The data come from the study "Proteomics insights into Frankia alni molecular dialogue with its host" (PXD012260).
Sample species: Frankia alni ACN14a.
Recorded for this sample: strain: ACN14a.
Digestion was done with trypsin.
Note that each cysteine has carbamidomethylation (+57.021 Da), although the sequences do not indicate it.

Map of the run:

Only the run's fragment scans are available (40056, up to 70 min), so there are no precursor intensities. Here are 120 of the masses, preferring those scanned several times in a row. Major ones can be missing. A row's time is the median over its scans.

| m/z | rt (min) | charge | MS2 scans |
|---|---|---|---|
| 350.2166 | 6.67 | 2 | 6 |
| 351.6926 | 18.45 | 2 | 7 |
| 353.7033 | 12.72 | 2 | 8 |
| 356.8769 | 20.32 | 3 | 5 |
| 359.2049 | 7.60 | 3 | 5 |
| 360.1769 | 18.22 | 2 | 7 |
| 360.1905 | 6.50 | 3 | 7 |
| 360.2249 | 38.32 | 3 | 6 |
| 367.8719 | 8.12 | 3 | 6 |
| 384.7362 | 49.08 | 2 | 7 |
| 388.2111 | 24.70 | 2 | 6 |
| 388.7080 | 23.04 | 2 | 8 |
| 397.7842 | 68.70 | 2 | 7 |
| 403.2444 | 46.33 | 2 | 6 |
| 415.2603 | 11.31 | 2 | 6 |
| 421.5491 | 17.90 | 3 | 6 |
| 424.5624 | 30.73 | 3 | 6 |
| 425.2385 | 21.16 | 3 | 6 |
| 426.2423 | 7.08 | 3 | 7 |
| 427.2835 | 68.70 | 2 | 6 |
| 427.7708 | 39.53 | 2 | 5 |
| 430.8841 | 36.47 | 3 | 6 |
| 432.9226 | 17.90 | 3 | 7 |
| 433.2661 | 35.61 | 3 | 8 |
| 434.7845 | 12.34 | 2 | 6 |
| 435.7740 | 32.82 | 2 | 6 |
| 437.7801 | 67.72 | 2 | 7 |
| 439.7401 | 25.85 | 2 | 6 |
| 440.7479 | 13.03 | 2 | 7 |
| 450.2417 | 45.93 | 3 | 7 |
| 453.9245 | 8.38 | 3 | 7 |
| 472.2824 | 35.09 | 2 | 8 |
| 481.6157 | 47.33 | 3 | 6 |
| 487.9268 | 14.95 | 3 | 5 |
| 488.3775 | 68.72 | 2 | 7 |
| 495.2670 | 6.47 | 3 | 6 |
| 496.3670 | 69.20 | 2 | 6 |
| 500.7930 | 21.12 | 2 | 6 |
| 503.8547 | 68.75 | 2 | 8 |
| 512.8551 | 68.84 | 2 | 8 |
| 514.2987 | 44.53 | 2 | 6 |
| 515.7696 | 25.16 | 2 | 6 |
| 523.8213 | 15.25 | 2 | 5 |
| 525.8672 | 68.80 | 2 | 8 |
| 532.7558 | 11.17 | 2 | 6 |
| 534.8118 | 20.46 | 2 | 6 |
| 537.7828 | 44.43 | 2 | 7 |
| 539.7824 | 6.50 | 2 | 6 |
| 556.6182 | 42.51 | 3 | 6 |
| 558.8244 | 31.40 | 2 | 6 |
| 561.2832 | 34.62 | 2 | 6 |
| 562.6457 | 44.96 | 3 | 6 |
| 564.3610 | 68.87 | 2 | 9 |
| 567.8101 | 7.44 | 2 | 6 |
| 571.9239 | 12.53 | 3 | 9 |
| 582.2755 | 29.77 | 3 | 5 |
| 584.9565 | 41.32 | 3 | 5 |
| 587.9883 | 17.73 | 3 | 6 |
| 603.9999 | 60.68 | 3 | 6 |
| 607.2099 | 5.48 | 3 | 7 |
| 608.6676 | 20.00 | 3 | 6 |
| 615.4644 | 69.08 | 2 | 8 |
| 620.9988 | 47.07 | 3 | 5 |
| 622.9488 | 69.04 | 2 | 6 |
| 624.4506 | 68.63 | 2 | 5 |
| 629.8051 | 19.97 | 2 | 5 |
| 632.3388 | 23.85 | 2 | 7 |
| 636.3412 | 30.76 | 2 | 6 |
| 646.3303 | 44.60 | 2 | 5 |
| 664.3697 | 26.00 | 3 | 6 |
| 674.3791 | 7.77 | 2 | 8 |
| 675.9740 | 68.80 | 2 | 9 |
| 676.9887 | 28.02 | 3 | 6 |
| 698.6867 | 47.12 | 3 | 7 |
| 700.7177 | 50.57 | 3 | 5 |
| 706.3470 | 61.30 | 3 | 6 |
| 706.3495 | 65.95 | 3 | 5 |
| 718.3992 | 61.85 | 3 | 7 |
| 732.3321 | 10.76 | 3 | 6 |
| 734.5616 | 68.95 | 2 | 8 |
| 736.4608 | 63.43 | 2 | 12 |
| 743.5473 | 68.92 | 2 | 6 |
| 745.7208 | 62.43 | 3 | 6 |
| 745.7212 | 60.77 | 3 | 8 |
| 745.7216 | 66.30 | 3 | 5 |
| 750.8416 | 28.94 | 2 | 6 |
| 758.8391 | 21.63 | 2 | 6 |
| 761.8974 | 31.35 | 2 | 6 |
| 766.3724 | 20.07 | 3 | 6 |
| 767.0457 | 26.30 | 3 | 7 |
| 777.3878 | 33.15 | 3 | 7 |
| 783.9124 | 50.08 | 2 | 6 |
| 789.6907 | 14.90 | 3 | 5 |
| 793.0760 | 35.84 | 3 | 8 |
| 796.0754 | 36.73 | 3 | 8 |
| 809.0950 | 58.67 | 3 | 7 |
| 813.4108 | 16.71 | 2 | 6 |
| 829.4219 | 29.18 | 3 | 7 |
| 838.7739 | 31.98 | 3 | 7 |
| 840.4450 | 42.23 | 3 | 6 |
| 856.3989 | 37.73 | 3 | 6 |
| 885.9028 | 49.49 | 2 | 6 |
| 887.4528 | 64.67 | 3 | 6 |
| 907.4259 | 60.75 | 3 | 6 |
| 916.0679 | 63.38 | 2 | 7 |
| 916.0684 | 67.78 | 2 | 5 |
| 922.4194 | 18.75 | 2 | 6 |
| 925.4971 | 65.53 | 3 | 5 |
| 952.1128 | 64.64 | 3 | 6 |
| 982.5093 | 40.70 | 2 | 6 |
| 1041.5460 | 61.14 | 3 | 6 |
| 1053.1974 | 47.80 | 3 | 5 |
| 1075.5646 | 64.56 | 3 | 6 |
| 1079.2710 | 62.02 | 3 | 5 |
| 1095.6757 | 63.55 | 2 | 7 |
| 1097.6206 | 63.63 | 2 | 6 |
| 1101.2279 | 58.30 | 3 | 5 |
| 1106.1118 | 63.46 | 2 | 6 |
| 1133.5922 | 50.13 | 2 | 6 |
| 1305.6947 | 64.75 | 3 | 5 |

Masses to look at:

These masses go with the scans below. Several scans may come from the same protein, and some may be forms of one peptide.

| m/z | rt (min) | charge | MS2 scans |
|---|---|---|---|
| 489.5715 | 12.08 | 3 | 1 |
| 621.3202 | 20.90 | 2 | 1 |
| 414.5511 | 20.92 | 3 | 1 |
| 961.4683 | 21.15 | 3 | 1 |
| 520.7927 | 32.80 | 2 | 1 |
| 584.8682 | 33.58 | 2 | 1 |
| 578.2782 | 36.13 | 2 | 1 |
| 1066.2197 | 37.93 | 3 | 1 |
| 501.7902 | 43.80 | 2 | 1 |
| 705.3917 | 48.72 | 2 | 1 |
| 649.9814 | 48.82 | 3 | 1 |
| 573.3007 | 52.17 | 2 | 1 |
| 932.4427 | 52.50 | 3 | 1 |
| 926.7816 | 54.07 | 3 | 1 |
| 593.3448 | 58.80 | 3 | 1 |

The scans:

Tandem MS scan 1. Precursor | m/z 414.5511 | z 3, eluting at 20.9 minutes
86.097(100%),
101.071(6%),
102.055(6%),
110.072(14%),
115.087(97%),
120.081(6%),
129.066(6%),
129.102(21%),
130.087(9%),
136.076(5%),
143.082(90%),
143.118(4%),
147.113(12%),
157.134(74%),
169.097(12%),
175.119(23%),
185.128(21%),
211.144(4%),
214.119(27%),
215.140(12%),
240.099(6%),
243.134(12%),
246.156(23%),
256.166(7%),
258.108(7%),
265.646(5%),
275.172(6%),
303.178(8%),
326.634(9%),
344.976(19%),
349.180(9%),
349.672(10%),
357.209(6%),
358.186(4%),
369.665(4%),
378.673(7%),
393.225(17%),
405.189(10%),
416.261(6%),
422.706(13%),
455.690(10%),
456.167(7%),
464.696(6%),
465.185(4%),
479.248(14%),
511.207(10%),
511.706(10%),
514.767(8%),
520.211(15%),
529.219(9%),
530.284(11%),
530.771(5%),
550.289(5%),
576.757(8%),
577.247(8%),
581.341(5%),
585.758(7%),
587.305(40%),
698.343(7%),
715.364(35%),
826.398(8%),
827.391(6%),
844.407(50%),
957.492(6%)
Peak assignments:
- y1, 175.119
- y2, 246.156
- y3, 393.225
- y4, 530.284
- y4^2, 265.646
- y5, 587.305
- y6, 715.364
- y6^2, 358.186
- y7, 844.407
- y7^2, 422.706
- y8, 957.492
- y8^2, 479.248
- y9^2, 514.767
- y10^2, 550.289
- b2, 143.082
- b3, 214.119
- y6-NH3, 698.343
- y6-NH3^2, 349.672
- y7-H2O, 826.398
- a2, 115.087
- int(AI-CO), 157.134
- int(AI), 185.128
- int(IE-CO), 215.140
- int(EQ-H2O), 240.099
- int(IE), 243.134
- int(AAI), 256.166
- int(EQ), 258.108
- imm(L/I), 86.097
- imm(Q), 101.071
- imm(E), 102.055
- imm(H), 110.072
- imm(F), 120.081
Best hit: AAAAIEQGHFAR (99%)
From: Beta-ketoadipyl CoA thiolase with thiolase-like domain, phenylacetic acid metabolism (FRAAL3092, Q0RL69)

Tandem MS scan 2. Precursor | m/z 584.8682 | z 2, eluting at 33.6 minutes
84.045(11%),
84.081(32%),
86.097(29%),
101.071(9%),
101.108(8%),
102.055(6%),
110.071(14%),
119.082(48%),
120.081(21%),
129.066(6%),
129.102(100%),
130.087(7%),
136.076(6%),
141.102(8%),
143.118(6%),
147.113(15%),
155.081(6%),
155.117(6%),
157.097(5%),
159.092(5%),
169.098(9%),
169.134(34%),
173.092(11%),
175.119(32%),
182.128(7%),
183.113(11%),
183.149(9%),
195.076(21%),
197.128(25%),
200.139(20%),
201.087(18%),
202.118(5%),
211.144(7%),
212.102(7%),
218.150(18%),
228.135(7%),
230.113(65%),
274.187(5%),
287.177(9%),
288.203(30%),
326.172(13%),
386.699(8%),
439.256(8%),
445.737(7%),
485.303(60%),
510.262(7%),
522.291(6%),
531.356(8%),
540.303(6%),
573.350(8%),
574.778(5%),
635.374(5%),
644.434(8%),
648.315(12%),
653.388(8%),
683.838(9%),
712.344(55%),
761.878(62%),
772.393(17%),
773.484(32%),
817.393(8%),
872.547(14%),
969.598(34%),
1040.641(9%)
Peak assignments:
- y1, 147.113
- y2, 218.150
- y5, 531.356
- y6, 644.434
- y7, 773.484
- y8, 872.547
- y9, 969.598
- y9^2, 485.303
- y10, 1040.641
- b2, 200.139
- y1-H2O, 129.102
- y1-NH3, 130.087
- b2-H2O, 182.128
- b2-NH3, 183.113
- a1, 101.108
- int(PVE), 326.172
- int(PVEI), 439.256
- int(PVEIT), 540.303
- int(PVEITL), 653.388
- imm(E-H2O), 84.045
- imm(K-NH3), 84.081
- imm(L/I), 86.097
- imm(E), 102.055
Best hit: KAPVEITLVAK (99%)
From: NADH:ubiquinone reductase (non-electrogenic) (ndh, Q0RQ99)

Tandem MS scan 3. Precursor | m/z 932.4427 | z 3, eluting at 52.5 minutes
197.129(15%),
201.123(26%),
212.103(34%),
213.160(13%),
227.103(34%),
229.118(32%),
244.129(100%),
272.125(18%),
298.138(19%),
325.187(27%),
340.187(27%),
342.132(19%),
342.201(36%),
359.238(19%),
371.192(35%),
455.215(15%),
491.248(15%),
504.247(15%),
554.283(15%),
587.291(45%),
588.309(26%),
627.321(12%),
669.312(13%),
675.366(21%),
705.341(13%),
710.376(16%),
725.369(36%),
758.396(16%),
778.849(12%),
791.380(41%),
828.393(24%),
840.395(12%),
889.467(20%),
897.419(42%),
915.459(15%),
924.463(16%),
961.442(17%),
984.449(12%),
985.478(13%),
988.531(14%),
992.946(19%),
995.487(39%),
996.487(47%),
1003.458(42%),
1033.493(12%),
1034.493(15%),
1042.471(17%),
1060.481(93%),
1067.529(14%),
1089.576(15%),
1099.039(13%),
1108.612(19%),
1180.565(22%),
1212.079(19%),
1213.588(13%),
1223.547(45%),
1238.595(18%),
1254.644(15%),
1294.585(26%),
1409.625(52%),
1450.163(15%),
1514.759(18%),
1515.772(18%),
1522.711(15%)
Peak assignments:
- y3, 359.238
- y6, 588.309
- y7, 725.369
- y8, 840.395
- y9, 897.419
- y10, 996.487
- y11, 1067.529
- y13, 1238.595
- y15, 1409.625
- y15^2, 705.341
- y16^2, 778.849
- y17^2, 828.393
- y20^2, 992.946
- y21^2, 1042.471
- y22^2, 1099.039
- y24^2, 1212.079
- b4, 371.192
- b7, 710.376
- b9, 924.463
- int(GVD), 272.125
- int(PEL), 340.187
- int(DPE), 342.132
- int(ELV), 342.201
- int(DPEL), 455.215
- int(PELVD), 554.283
- int(PELVDD), 669.312
Best hit: VGVDPELVDDVVM(ox)GNGNAVGDHGGDIAR selected as M+2 (99%)
From: Beta-ketoadipyl CoA thiolase with thiolase-like domain, phenylacetic acid metabolism (FRAAL3092, Q0RL69)

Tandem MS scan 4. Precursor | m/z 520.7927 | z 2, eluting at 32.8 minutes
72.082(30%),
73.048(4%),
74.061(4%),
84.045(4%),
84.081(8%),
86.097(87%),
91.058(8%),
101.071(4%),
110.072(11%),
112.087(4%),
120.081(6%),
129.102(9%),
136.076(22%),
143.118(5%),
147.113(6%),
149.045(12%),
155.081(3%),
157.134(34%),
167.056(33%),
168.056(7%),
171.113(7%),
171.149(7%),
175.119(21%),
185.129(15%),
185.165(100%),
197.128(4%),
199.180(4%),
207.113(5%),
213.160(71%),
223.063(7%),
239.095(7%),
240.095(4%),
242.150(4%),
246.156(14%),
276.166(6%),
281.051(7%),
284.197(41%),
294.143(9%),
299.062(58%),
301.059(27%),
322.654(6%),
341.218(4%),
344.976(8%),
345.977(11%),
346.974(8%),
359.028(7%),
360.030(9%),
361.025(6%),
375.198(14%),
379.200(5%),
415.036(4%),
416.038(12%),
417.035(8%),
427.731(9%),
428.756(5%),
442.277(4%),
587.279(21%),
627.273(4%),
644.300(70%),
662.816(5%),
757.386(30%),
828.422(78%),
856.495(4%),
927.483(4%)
Peak assignments:
- y1, 175.119
- y2, 246.156
- y3, 375.198
- y5, 587.279
- y5^2, 294.143
- y6, 644.300
- y6^2, 322.654
- y7, 757.386
- y7^2, 379.200
- y8, 828.422
- y9, 927.483
- b2, 213.160
- b3, 284.197
- y6-NH3, 627.273
- a2, 185.165
- int(VA-CO), 143.118
- int(GP), 155.081
- int(AL-CO), 157.134
- int(VA), 171.113
- int(AL), 185.129
- int(ALG), 242.150
- int(VALG), 341.218
- imm(V), 72.082
- imm(E-H2O), 84.045
- imm(L/I), 86.097
- imm(R-NH3), 112.087
Best hit: LVALGPDEAR (99%)
From: NmrA-like domain-containing protein (FRAAL5520, Q0REF7)

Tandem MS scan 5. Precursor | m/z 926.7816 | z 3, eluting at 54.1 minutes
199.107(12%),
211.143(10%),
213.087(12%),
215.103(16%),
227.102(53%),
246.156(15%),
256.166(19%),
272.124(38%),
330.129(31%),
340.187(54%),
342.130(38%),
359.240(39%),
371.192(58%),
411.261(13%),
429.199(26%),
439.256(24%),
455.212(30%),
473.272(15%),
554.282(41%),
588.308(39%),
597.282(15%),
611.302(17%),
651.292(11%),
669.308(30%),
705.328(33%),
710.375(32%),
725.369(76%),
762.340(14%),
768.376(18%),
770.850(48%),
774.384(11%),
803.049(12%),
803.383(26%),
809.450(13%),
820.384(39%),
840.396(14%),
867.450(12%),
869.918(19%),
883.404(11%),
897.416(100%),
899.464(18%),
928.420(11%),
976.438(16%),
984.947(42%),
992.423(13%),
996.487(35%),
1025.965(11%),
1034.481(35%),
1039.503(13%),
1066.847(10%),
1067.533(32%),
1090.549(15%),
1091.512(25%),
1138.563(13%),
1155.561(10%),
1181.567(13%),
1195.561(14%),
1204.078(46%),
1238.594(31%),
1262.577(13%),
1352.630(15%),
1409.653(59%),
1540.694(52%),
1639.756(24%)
Peak assignments:
- y2, 246.156
- y3, 359.240
- y6, 588.308
- y7, 725.369
- y8, 840.396
- y9, 897.416
- y10, 996.487
- y11, 1067.533
- y12, 1181.567
- y13, 1238.594
- y14, 1352.630
- y15, 1409.653
- y15^2, 705.328
- y16, 1540.694
- y16^2, 770.850
- y17, 1639.756
- y17^2, 820.384
- y18^2, 869.918
- y20^2, 984.947
- y21^2, 1034.481
- y24^2, 1204.078
- b3, 256.166
- b4, 371.192
- b6, 597.282
- b7, 710.375
- b10, 1039.503
- b11, 1138.563
- y16-NH3^2, 762.340
- y20-NH3^2, 976.438
- y21-NH3^2, 1025.965
- y24-NH3^2, 1195.561
- int(PE-CO), 199.107
- int(DP), 213.087
- int(VD), 215.103
- int(PE), 227.102
- int(GVD), 272.124
- int(VDD), 330.129
- int(PEL), 340.187
- int(DPE), 342.130
- int(VDDV), 429.199
- int(PELV), 439.256
- int(DPEL), 455.212
- int(PELVD), 554.282
- int(PELVDD), 669.308
Best hit: VGVDPELVDDVVMGNGNAVGDHGGDIAR selected as M+1 (99%)
From: Beta-ketoadipyl CoA thiolase with thiolase-like domain, phenylacetic acid metabolism (FRAAL3092, Q0RL69)

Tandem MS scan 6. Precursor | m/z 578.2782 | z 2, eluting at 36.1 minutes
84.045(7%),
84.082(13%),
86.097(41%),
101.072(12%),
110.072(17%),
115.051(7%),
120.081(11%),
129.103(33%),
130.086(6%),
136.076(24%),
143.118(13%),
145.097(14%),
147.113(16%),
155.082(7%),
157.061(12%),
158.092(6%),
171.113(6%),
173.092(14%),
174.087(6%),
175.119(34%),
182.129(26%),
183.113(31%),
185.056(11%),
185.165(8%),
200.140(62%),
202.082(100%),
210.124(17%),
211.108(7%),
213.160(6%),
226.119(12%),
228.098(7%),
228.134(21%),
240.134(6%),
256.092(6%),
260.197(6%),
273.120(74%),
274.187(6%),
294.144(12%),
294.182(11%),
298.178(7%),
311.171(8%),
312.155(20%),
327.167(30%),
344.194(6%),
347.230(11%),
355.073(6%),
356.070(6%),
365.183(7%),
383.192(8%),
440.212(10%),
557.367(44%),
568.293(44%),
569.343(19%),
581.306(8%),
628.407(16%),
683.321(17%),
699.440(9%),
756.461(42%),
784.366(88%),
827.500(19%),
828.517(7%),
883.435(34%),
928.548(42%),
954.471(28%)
Peak assignments:
- y1, 175.119
- y2, 274.187
- y4, 568.293
- y5, 683.321
- y6, 784.366
- y7, 883.435
- y8, 954.471
- b2, 202.082
- b3, 273.120
- y1-NH3, 158.092
- b2-NH3, 185.056
- b3-NH3, 256.092
- a2, 174.087
- imm(Y), 136.076
Best hit: SNAVTDYMVR (99%)
From: NmrA-like domain-containing protein (FRAAL5520, Q0REF7)
Likely also present: QVTAGAAPLSLK (2+), giving y1 147.113, b2 228.134, y2 260.197, y3 347.230, y5 557.367, y6 628.407, y7 699.440, y8 756.461, y9 827.500, y10 928.548

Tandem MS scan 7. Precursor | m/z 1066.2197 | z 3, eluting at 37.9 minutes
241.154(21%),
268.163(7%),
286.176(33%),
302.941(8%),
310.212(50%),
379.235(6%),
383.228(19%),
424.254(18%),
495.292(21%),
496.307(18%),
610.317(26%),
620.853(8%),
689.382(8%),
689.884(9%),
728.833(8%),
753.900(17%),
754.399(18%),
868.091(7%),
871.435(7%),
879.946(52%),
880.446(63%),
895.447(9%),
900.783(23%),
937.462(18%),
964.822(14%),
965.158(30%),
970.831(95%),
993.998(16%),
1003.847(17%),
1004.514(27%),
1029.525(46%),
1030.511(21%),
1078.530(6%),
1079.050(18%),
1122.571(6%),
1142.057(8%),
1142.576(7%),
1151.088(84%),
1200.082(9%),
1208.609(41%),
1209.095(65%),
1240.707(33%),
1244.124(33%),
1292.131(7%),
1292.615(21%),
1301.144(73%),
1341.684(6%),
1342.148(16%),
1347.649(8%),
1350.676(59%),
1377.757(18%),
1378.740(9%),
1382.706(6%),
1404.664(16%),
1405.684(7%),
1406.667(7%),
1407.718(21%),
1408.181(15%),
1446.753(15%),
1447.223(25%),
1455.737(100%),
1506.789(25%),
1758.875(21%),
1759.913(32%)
Peak assignments:
- y12, 1240.707
- y12^2, 620.853
- y13, 1377.757
- y13^2, 689.382
- y14, 1506.789
- y14^2, 753.900
- y16, 1758.875
- y16^2, 879.946
- y17^2, 937.462
- y18^2, 993.998
- y19^2, 1029.525
- y20^2, 1079.050
- y21^2, 1122.571
- y22^2, 1151.088
- y23^2, 1208.609
- y24^2, 1244.124
- y25^2, 1301.144
- y26^2, 1350.676
- y28^2, 1455.737
- y28^3, 970.831
- y29^3, 1003.847
- b3, 286.176
- b4, 383.228
- b5, 496.307
- b27^2, 1382.706
- y16-NH3^2, 871.435
- y22-H2O^2, 1142.057
- y22-NH3^2, 1142.576
- y23-NH3^2, 1200.082
- y25-H2O^2, 1292.131
- y25-NH3^2, 1292.615
- y26-H2O^2, 1341.684
- y26-NH3^2, 1342.148
- y28-H2O^2, 1446.753
- y28-NH3^2, 1447.223
- b3-H2O, 268.163
- int(VPI), 310.212
- int(PIVN), 424.254
- int(PIVNA), 495.292
- int(PIVNAD), 610.317
- y13^2 M+1, 689.884
- y14^2 M+1, 754.399
- y16^2 M+1, 880.446
Best hit: SVVPIVNADGSVALDHDEHPRPGTTAQTLAK selected as M+1 (99%)
From: Beta-ketoadipyl CoA thiolase with thiolase-like domain, phenylacetic acid metabolism (FRAAL3092, Q0RL69)

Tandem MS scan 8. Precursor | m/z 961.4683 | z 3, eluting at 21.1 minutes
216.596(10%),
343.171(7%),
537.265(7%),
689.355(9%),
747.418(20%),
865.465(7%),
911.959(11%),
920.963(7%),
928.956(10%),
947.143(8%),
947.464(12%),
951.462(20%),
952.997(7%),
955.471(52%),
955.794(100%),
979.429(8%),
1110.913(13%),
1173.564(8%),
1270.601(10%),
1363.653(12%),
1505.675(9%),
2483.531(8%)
Peak assignments:
- y5, 537.265
- y9, 979.429
- y15, 1505.675
- y26^2, 1270.601
- y28^2, 1363.653
- b3, 343.171
- b14^2, 689.355
- b18^2, 865.465
- b24^2, 1173.564
- precursor-H2O^3, 955.471
- precursor-NH3^3, 955.794
Best hit: RGELPARPAPSASSPSPASSPSEESSTSR (60%); else none of these (40%)
From: NmrA-like domain-containing protein (FRAAL5520, Q0REF7), if the peptide is right

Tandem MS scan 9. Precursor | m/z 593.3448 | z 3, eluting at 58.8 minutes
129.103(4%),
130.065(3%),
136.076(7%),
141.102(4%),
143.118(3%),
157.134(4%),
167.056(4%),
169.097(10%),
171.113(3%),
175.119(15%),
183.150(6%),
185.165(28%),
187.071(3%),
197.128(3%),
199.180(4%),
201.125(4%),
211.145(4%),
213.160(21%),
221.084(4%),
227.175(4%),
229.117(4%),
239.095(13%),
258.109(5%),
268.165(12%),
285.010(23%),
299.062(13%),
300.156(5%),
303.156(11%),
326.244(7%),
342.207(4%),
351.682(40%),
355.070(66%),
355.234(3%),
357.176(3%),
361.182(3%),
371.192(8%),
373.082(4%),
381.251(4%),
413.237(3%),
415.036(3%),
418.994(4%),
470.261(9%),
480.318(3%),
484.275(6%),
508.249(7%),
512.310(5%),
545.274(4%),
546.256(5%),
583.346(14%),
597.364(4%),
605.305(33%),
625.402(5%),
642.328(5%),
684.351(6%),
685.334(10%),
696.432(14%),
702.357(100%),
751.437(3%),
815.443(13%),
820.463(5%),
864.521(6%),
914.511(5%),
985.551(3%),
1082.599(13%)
Peak assignments:
- y1, 175.119
- y3, 361.182
- y4, 508.249
- y5, 605.305
- y5^2, 303.156
- y6, 702.357
- y6^2, 351.682
- y7, 815.443
- y8, 914.511
- y9, 985.551
- y10, 1082.599
- b2, 213.160
- b3, 326.244
- b7, 696.432
- b9, 864.521
- y6-H2O, 684.351
- y6-NH3, 685.334
- y9-H2O^2, 484.275
- a2, 185.165
- int(AP-CO), 141.102
- int(AV-CO), 143.118
- int(AP), 169.097
- int(AV), 171.113
- int(LP-CO), 183.150
- int(DA), 187.071
- int(IL-CO), 199.180
- int(LD-CO), 201.125
- int(LP), 211.145
- int(IL), 227.175
- int(LD), 229.117
- int(DAA), 258.109
- int(PAV), 268.165
- int(LDA), 300.156
- int(LDAA), 371.192
- int(PAVL), 381.251
- int(LLDA), 413.237
Best hit: VILLDAAPAVLPPFGER (99%)
From: NADH:ubiquinone reductase (non-electrogenic) (ndh, Q0RQ99)

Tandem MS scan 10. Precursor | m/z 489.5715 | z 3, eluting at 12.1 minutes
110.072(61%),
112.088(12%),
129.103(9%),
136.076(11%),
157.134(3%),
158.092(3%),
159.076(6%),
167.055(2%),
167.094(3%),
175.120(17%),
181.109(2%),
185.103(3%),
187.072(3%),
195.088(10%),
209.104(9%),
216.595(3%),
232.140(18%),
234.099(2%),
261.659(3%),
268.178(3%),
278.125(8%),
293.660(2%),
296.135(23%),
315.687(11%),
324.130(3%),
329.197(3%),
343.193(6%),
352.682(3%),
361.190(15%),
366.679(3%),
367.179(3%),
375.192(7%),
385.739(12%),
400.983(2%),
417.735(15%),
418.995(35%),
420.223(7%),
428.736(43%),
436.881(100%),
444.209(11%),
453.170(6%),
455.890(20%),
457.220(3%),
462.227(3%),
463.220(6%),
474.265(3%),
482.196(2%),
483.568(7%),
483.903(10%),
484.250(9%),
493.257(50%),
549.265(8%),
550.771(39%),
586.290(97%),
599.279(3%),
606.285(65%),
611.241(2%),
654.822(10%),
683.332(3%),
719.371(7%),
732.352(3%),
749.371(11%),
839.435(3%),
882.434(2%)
Peak assignments:
- y1, 175.120
- y2, 232.140
- y3, 361.190
- y4, 474.265
- y5^2, 315.687
- y7^2, 428.736
- y8^2, 493.257
- y9^2, 550.771
- y10^2, 586.290
- y11^2, 654.822
- y11^3, 436.881
- y12^2, 683.332
- y12^3, 455.890
- b2, 159.076
- b3, 296.135
- b4, 367.179
- b5, 482.196
- b6, 611.241
- y1-NH3, 158.092
- y7-NH3, 839.435
- y7-NH3^2, 420.223
- y8-H2O^2, 484.250
- b3-H2O, 278.125
- precursor-H2O^3, 483.568
- precursor-NH3^3, 483.903
- int(GH-CO), 167.094
- int(HA-CO), 181.109
- int(AD), 187.072
- int(GH), 195.088
- int(HA), 209.104
- int(HAD), 324.130
- int(HADE), 453.170
- imm(H), 110.072
- imm(R-NH3), 112.088
Best hit: TGHADEPERLEGR (99%)
From: NADH:ubiquinone reductase (non-electrogenic) (ndh, Q0RQ99)

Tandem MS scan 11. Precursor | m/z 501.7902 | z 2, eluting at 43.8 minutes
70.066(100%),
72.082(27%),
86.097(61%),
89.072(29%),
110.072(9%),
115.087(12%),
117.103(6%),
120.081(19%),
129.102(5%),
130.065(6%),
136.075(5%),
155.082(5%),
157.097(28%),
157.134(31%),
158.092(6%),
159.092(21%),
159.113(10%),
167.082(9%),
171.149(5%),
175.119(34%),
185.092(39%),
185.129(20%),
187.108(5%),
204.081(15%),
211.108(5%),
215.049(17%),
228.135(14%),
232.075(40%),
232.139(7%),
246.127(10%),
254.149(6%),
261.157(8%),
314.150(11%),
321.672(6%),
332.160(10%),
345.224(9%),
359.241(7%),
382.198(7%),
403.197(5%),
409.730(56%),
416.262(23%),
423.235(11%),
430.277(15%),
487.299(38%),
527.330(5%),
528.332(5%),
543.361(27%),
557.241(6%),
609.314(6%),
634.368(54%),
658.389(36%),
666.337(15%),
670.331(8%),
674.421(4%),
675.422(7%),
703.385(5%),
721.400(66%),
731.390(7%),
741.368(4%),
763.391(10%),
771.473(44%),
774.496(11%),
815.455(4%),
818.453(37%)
Peak assignments:
- y1, 175.119
- y2, 232.139
- y3, 345.224
- y4, 416.262
- y5, 487.299
- y6, 634.368
- y7, 721.400
- y8, 818.453
- y8^2, 409.730
- b2, 185.129
- y1-NH3, 158.092
- y7-H2O, 703.385
- a2, 157.134
- int(PS-CO), 157.097
- int(PS-H2O), 167.082
- int(PS), 185.092
- int(PSF-H2O), 314.150
- int(PSF), 332.160
- int(APSF), 403.197
- imm(P), 70.066
- imm(L/I), 86.097
- imm(F), 120.081
Best hit: LAPSFAALGR (99%)
From: Beta-ketoadipyl CoA thiolase with thiolase-like domain, phenylacetic acid metabolism (FRAAL3092, Q0RL69)
Likely also present: AGGAHYLAPGWFTR (3+), giving y3 423.235, y4 609.314, y5 666.337, b7 670.331, b8 741.368, y6 763.391

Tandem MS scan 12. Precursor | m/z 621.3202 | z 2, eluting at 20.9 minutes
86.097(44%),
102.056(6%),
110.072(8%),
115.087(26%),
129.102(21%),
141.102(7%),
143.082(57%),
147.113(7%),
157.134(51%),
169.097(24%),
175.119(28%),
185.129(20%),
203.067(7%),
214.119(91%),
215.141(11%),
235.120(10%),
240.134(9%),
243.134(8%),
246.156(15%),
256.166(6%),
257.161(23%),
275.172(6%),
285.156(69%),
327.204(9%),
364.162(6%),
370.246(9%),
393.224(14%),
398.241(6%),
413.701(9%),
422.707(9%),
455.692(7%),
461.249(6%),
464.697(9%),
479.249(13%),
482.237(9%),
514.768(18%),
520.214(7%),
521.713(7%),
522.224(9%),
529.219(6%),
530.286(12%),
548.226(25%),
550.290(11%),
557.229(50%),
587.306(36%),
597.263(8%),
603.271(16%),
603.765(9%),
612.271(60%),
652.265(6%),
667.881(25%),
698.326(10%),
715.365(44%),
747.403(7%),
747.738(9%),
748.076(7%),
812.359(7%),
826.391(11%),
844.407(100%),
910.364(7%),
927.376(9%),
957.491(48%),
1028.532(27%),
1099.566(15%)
Same neutral mass as scan 1, in a different charge state and at about the same time. The peaks in common include that scan's y5, y6, y7, y7^2, y8, y8^2, y9^2 and y10^2.
Peak assignments:
- y1, 175.119
- y2, 246.156
- y3, 393.224
- y4, 530.286
- y5, 587.306
- y6, 715.365
- y7, 844.407
- y7^2, 422.707
- y8, 957.491
- y8^2, 479.249
- y9, 1028.532
- y9^2, 514.768
- y10, 1099.566
- y10^2, 550.290
- b2, 143.082
- b3, 214.119
- b4, 285.156
- b5, 398.241
- y7-H2O, 826.391
- y7-H2O^2, 413.701
- a2, 115.087
- a4, 257.161
- a5, 370.246
- int(AI-CO), 157.134
- int(AI), 185.129
- int(IE-CO), 215.141
- int(IE), 243.134
- int(AAI), 256.166
- int(AAAI), 327.204
- imm(L/I), 86.097
- imm(E), 102.056
- imm(H), 110.072
Best hit: AAAAIEQGHFAR (99%)
From: Beta-ketoadipyl CoA thiolase with thiolase-like domain, phenylacetic acid metabolism (FRAAL3092, Q0RL69)

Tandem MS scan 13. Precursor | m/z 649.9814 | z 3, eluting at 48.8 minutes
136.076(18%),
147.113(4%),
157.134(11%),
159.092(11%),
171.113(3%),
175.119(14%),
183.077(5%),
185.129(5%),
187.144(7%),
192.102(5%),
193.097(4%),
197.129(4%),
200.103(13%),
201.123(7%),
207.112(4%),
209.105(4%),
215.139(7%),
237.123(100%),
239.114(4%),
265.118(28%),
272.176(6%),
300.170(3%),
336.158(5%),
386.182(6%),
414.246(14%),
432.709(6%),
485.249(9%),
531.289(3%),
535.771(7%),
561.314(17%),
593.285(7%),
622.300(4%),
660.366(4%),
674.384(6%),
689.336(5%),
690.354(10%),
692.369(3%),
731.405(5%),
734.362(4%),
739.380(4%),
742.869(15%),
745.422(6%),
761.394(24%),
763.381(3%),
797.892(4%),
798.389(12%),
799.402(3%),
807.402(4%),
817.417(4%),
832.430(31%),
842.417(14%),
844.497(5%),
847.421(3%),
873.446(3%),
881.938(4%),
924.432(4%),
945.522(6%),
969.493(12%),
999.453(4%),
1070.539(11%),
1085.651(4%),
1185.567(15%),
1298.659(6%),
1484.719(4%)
Peak assignments:
- y1, 175.119
- y4, 414.246
- y5, 561.314
- y6, 690.354
- y7, 761.394
- y8, 832.430
- y9, 969.493
- y9^2, 485.249
- y10, 1070.539
- y10^2, 535.771
- y11, 1185.567
- y11^2, 593.285
- y12, 1298.659
- y13, 1484.719
- y13^2, 742.869
- y15^2, 842.417
- b2, 265.118
- b3, 336.158
- b6, 763.381
- y3-NH3, 300.170
- y13-NH3^2, 734.362
- y14-H2O^2, 797.892
- y14-NH3^2, 798.389
- a2, 237.123
- int(AQ), 200.103
- int(HA), 209.105
- int(TH), 239.114
- int(AQW), 386.182
- imm(Y), 136.076
- imm(W), 159.092
Best hit: TYAQWLDTHAAEFPAAR (99%)
From: NmrA-like domain-containing protein (FRAAL5520, Q0REF7)

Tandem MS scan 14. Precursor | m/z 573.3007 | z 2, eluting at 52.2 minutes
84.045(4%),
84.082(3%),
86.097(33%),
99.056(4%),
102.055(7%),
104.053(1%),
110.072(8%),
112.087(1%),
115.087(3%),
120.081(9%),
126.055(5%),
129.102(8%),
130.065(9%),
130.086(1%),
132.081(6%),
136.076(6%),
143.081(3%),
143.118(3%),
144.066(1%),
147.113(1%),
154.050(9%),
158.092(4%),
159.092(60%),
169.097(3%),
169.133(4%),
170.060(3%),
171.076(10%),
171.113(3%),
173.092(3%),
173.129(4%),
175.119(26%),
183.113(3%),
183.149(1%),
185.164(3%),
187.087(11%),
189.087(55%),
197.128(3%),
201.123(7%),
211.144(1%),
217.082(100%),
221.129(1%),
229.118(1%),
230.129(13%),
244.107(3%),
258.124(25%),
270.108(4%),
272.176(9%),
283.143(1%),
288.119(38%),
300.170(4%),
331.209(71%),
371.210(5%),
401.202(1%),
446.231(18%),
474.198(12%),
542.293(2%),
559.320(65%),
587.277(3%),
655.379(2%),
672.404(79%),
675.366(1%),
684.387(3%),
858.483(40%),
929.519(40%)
Peak assignments:
- y1, 175.119
- y3, 331.209
- y4, 446.231
- y5, 559.320
- y6, 672.404
- y7, 858.483
- y8, 929.519
- b2, 217.082
- b3, 288.119
- b4, 474.198
- b5, 587.277
- y1-NH3, 158.092
- y5-NH3, 542.293
- y6-NH3, 655.379
- b3-H2O, 270.108
- a2, 189.087
- int(LD-CO), 201.123
- int(LD), 229.118
- int(AW-CO), 230.129
- int(AW), 258.124
- int(WI-CO), 272.176
- int(WI), 300.170
- int(AWI), 371.210
- imm(E-H2O), 84.045
- imm(L/I), 86.097
- imm(E), 102.055
- imm(R-NH3), 112.087
- imm(W), 159.092
Best hit: SEAWILDGVR (99%)
From: Beta-ketoadipyl CoA thiolase with thiolase-like domain, phenylacetic acid metabolism (FRAAL3092, Q0RL69)

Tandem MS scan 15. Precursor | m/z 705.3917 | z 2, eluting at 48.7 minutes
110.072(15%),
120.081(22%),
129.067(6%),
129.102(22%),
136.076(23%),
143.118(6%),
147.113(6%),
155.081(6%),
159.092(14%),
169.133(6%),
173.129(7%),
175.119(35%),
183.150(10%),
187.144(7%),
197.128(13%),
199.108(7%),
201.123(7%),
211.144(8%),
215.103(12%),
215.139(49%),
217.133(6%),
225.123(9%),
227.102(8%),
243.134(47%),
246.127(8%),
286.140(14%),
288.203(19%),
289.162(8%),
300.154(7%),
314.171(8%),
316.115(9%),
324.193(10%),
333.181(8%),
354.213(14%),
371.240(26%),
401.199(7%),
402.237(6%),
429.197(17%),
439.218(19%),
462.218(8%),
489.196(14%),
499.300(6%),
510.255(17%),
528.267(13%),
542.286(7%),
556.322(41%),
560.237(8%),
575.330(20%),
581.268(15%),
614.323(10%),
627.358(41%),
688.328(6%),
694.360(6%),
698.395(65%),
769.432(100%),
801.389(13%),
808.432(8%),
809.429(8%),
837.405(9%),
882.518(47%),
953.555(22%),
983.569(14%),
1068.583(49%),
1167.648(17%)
Peak assignments:
- y1, 175.119
- y3, 371.240
- y4, 499.300
- y5, 556.322
- y6, 627.358
- y7, 698.395
- y8, 769.432
- y9, 882.518
- y10, 953.555
- y11, 1068.583
- y12, 1167.648
- b2, 243.134
- b5, 528.267
- y3-NH3, 354.213
- b2-H2O, 225.123
- b3-H2O, 324.193
- b4-H2O, 439.218
- b5-H2O, 510.255
- a2, 215.139
- int(AG), 129.067
- int(PV-CO), 169.133
- int(PV), 197.128
- int(VD), 215.103
- int(VDA), 286.140
- int(DAL), 300.154
Best hit: ELVDALAAAGQPVR (99%)
From: NmrA-like domain-containing protein (FRAAL5520, Q0REF7)

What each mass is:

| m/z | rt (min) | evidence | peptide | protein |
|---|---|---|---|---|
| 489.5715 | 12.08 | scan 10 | TGHADEPERLEGR | ndh |
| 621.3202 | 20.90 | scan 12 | AAAAIEQGHFAR | Beta-ketoadipyl CoA thiolase with thiolase-like domain, phenylacetic acid metabolism (Q0RL69) |
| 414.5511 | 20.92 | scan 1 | AAAAIEQGHFAR | Beta-ketoadipyl CoA thiolase with thiolase-like domain, phenylacetic acid metabolism (Q0RL69) |
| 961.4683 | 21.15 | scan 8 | RGELPARPAPSASSPSPASSPSEESSTSR (uncertain) | NmrA-like domain-containing protein (Q0REF7), if the peptide is right |
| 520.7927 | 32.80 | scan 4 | LVALGPDEAR | NmrA-like domain-containing protein (Q0REF7) |
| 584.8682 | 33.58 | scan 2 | KAPVEITLVAK | ndh |
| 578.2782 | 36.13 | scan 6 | SNAVTDYMVR | NmrA-like domain-containing protein (Q0REF7) |
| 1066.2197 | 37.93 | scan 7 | SVVPIVNADGSVALDHDEHPRPGTTAQTLAK selected as M+1 | Beta-ketoadipyl CoA thiolase with thiolase-like domain, phenylacetic acid metabolism (Q0RL69) |
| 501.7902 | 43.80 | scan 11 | LAPSFAALGR | Beta-ketoadipyl CoA thiolase with thiolase-like domain, phenylacetic acid metabolism (Q0RL69) |
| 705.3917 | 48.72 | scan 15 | ELVDALAAAGQPVR | NmrA-like domain-containing protein (Q0REF7) |
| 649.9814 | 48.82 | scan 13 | TYAQWLDTHAAEFPAAR | NmrA-like domain-containing protein (Q0REF7) |
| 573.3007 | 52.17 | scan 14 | SEAWILDGVR | Beta-ketoadipyl CoA thiolase with thiolase-like domain, phenylacetic acid metabolism (Q0RL69) |
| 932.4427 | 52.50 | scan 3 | VGVDPELVDDVVM(ox)GNGNAVGDHGGDIAR selected as M+2 | Beta-ketoadipyl CoA thiolase with thiolase-like domain, phenylacetic acid metabolism (Q0RL69) |
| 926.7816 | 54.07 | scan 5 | VGVDPELVDDVVMGNGNAVGDHGGDIAR selected as M+1 | Beta-ketoadipyl CoA thiolase with thiolase-like domain, phenylacetic acid metabolism (Q0RL69) |
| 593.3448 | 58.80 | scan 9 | VILLDAAPAVLPPFGER | ndh |

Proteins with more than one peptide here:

- Scans 1, 3, 5, 7, 11, 12 and 14: 5 peptides of Beta-ketoadipyl CoA thiolase with thiolase-like domain, phenylacetic acid metabolism (FRAAL3092, Q0RL69). These scans cover residues 2-11, 43-70 and 178-230 of its 411 residues.
- Scans 2, 9 and 10: 3 peptides of NADH:ubiquinone reductase (non-electrogenic) (ndh, Q0RQ99). These scans cover residues 8-20, 45-55 and 221-237 of its 492 residues.
- Scans 4, 6, 13 and 15: 4 peptides of NmrA-like domain-containing protein (FRAAL5520, Q0REF7). These scans cover residues 14-27, 124-133, 233-242 and 285-301 of its 306 residues. Scan 8 may belong here too.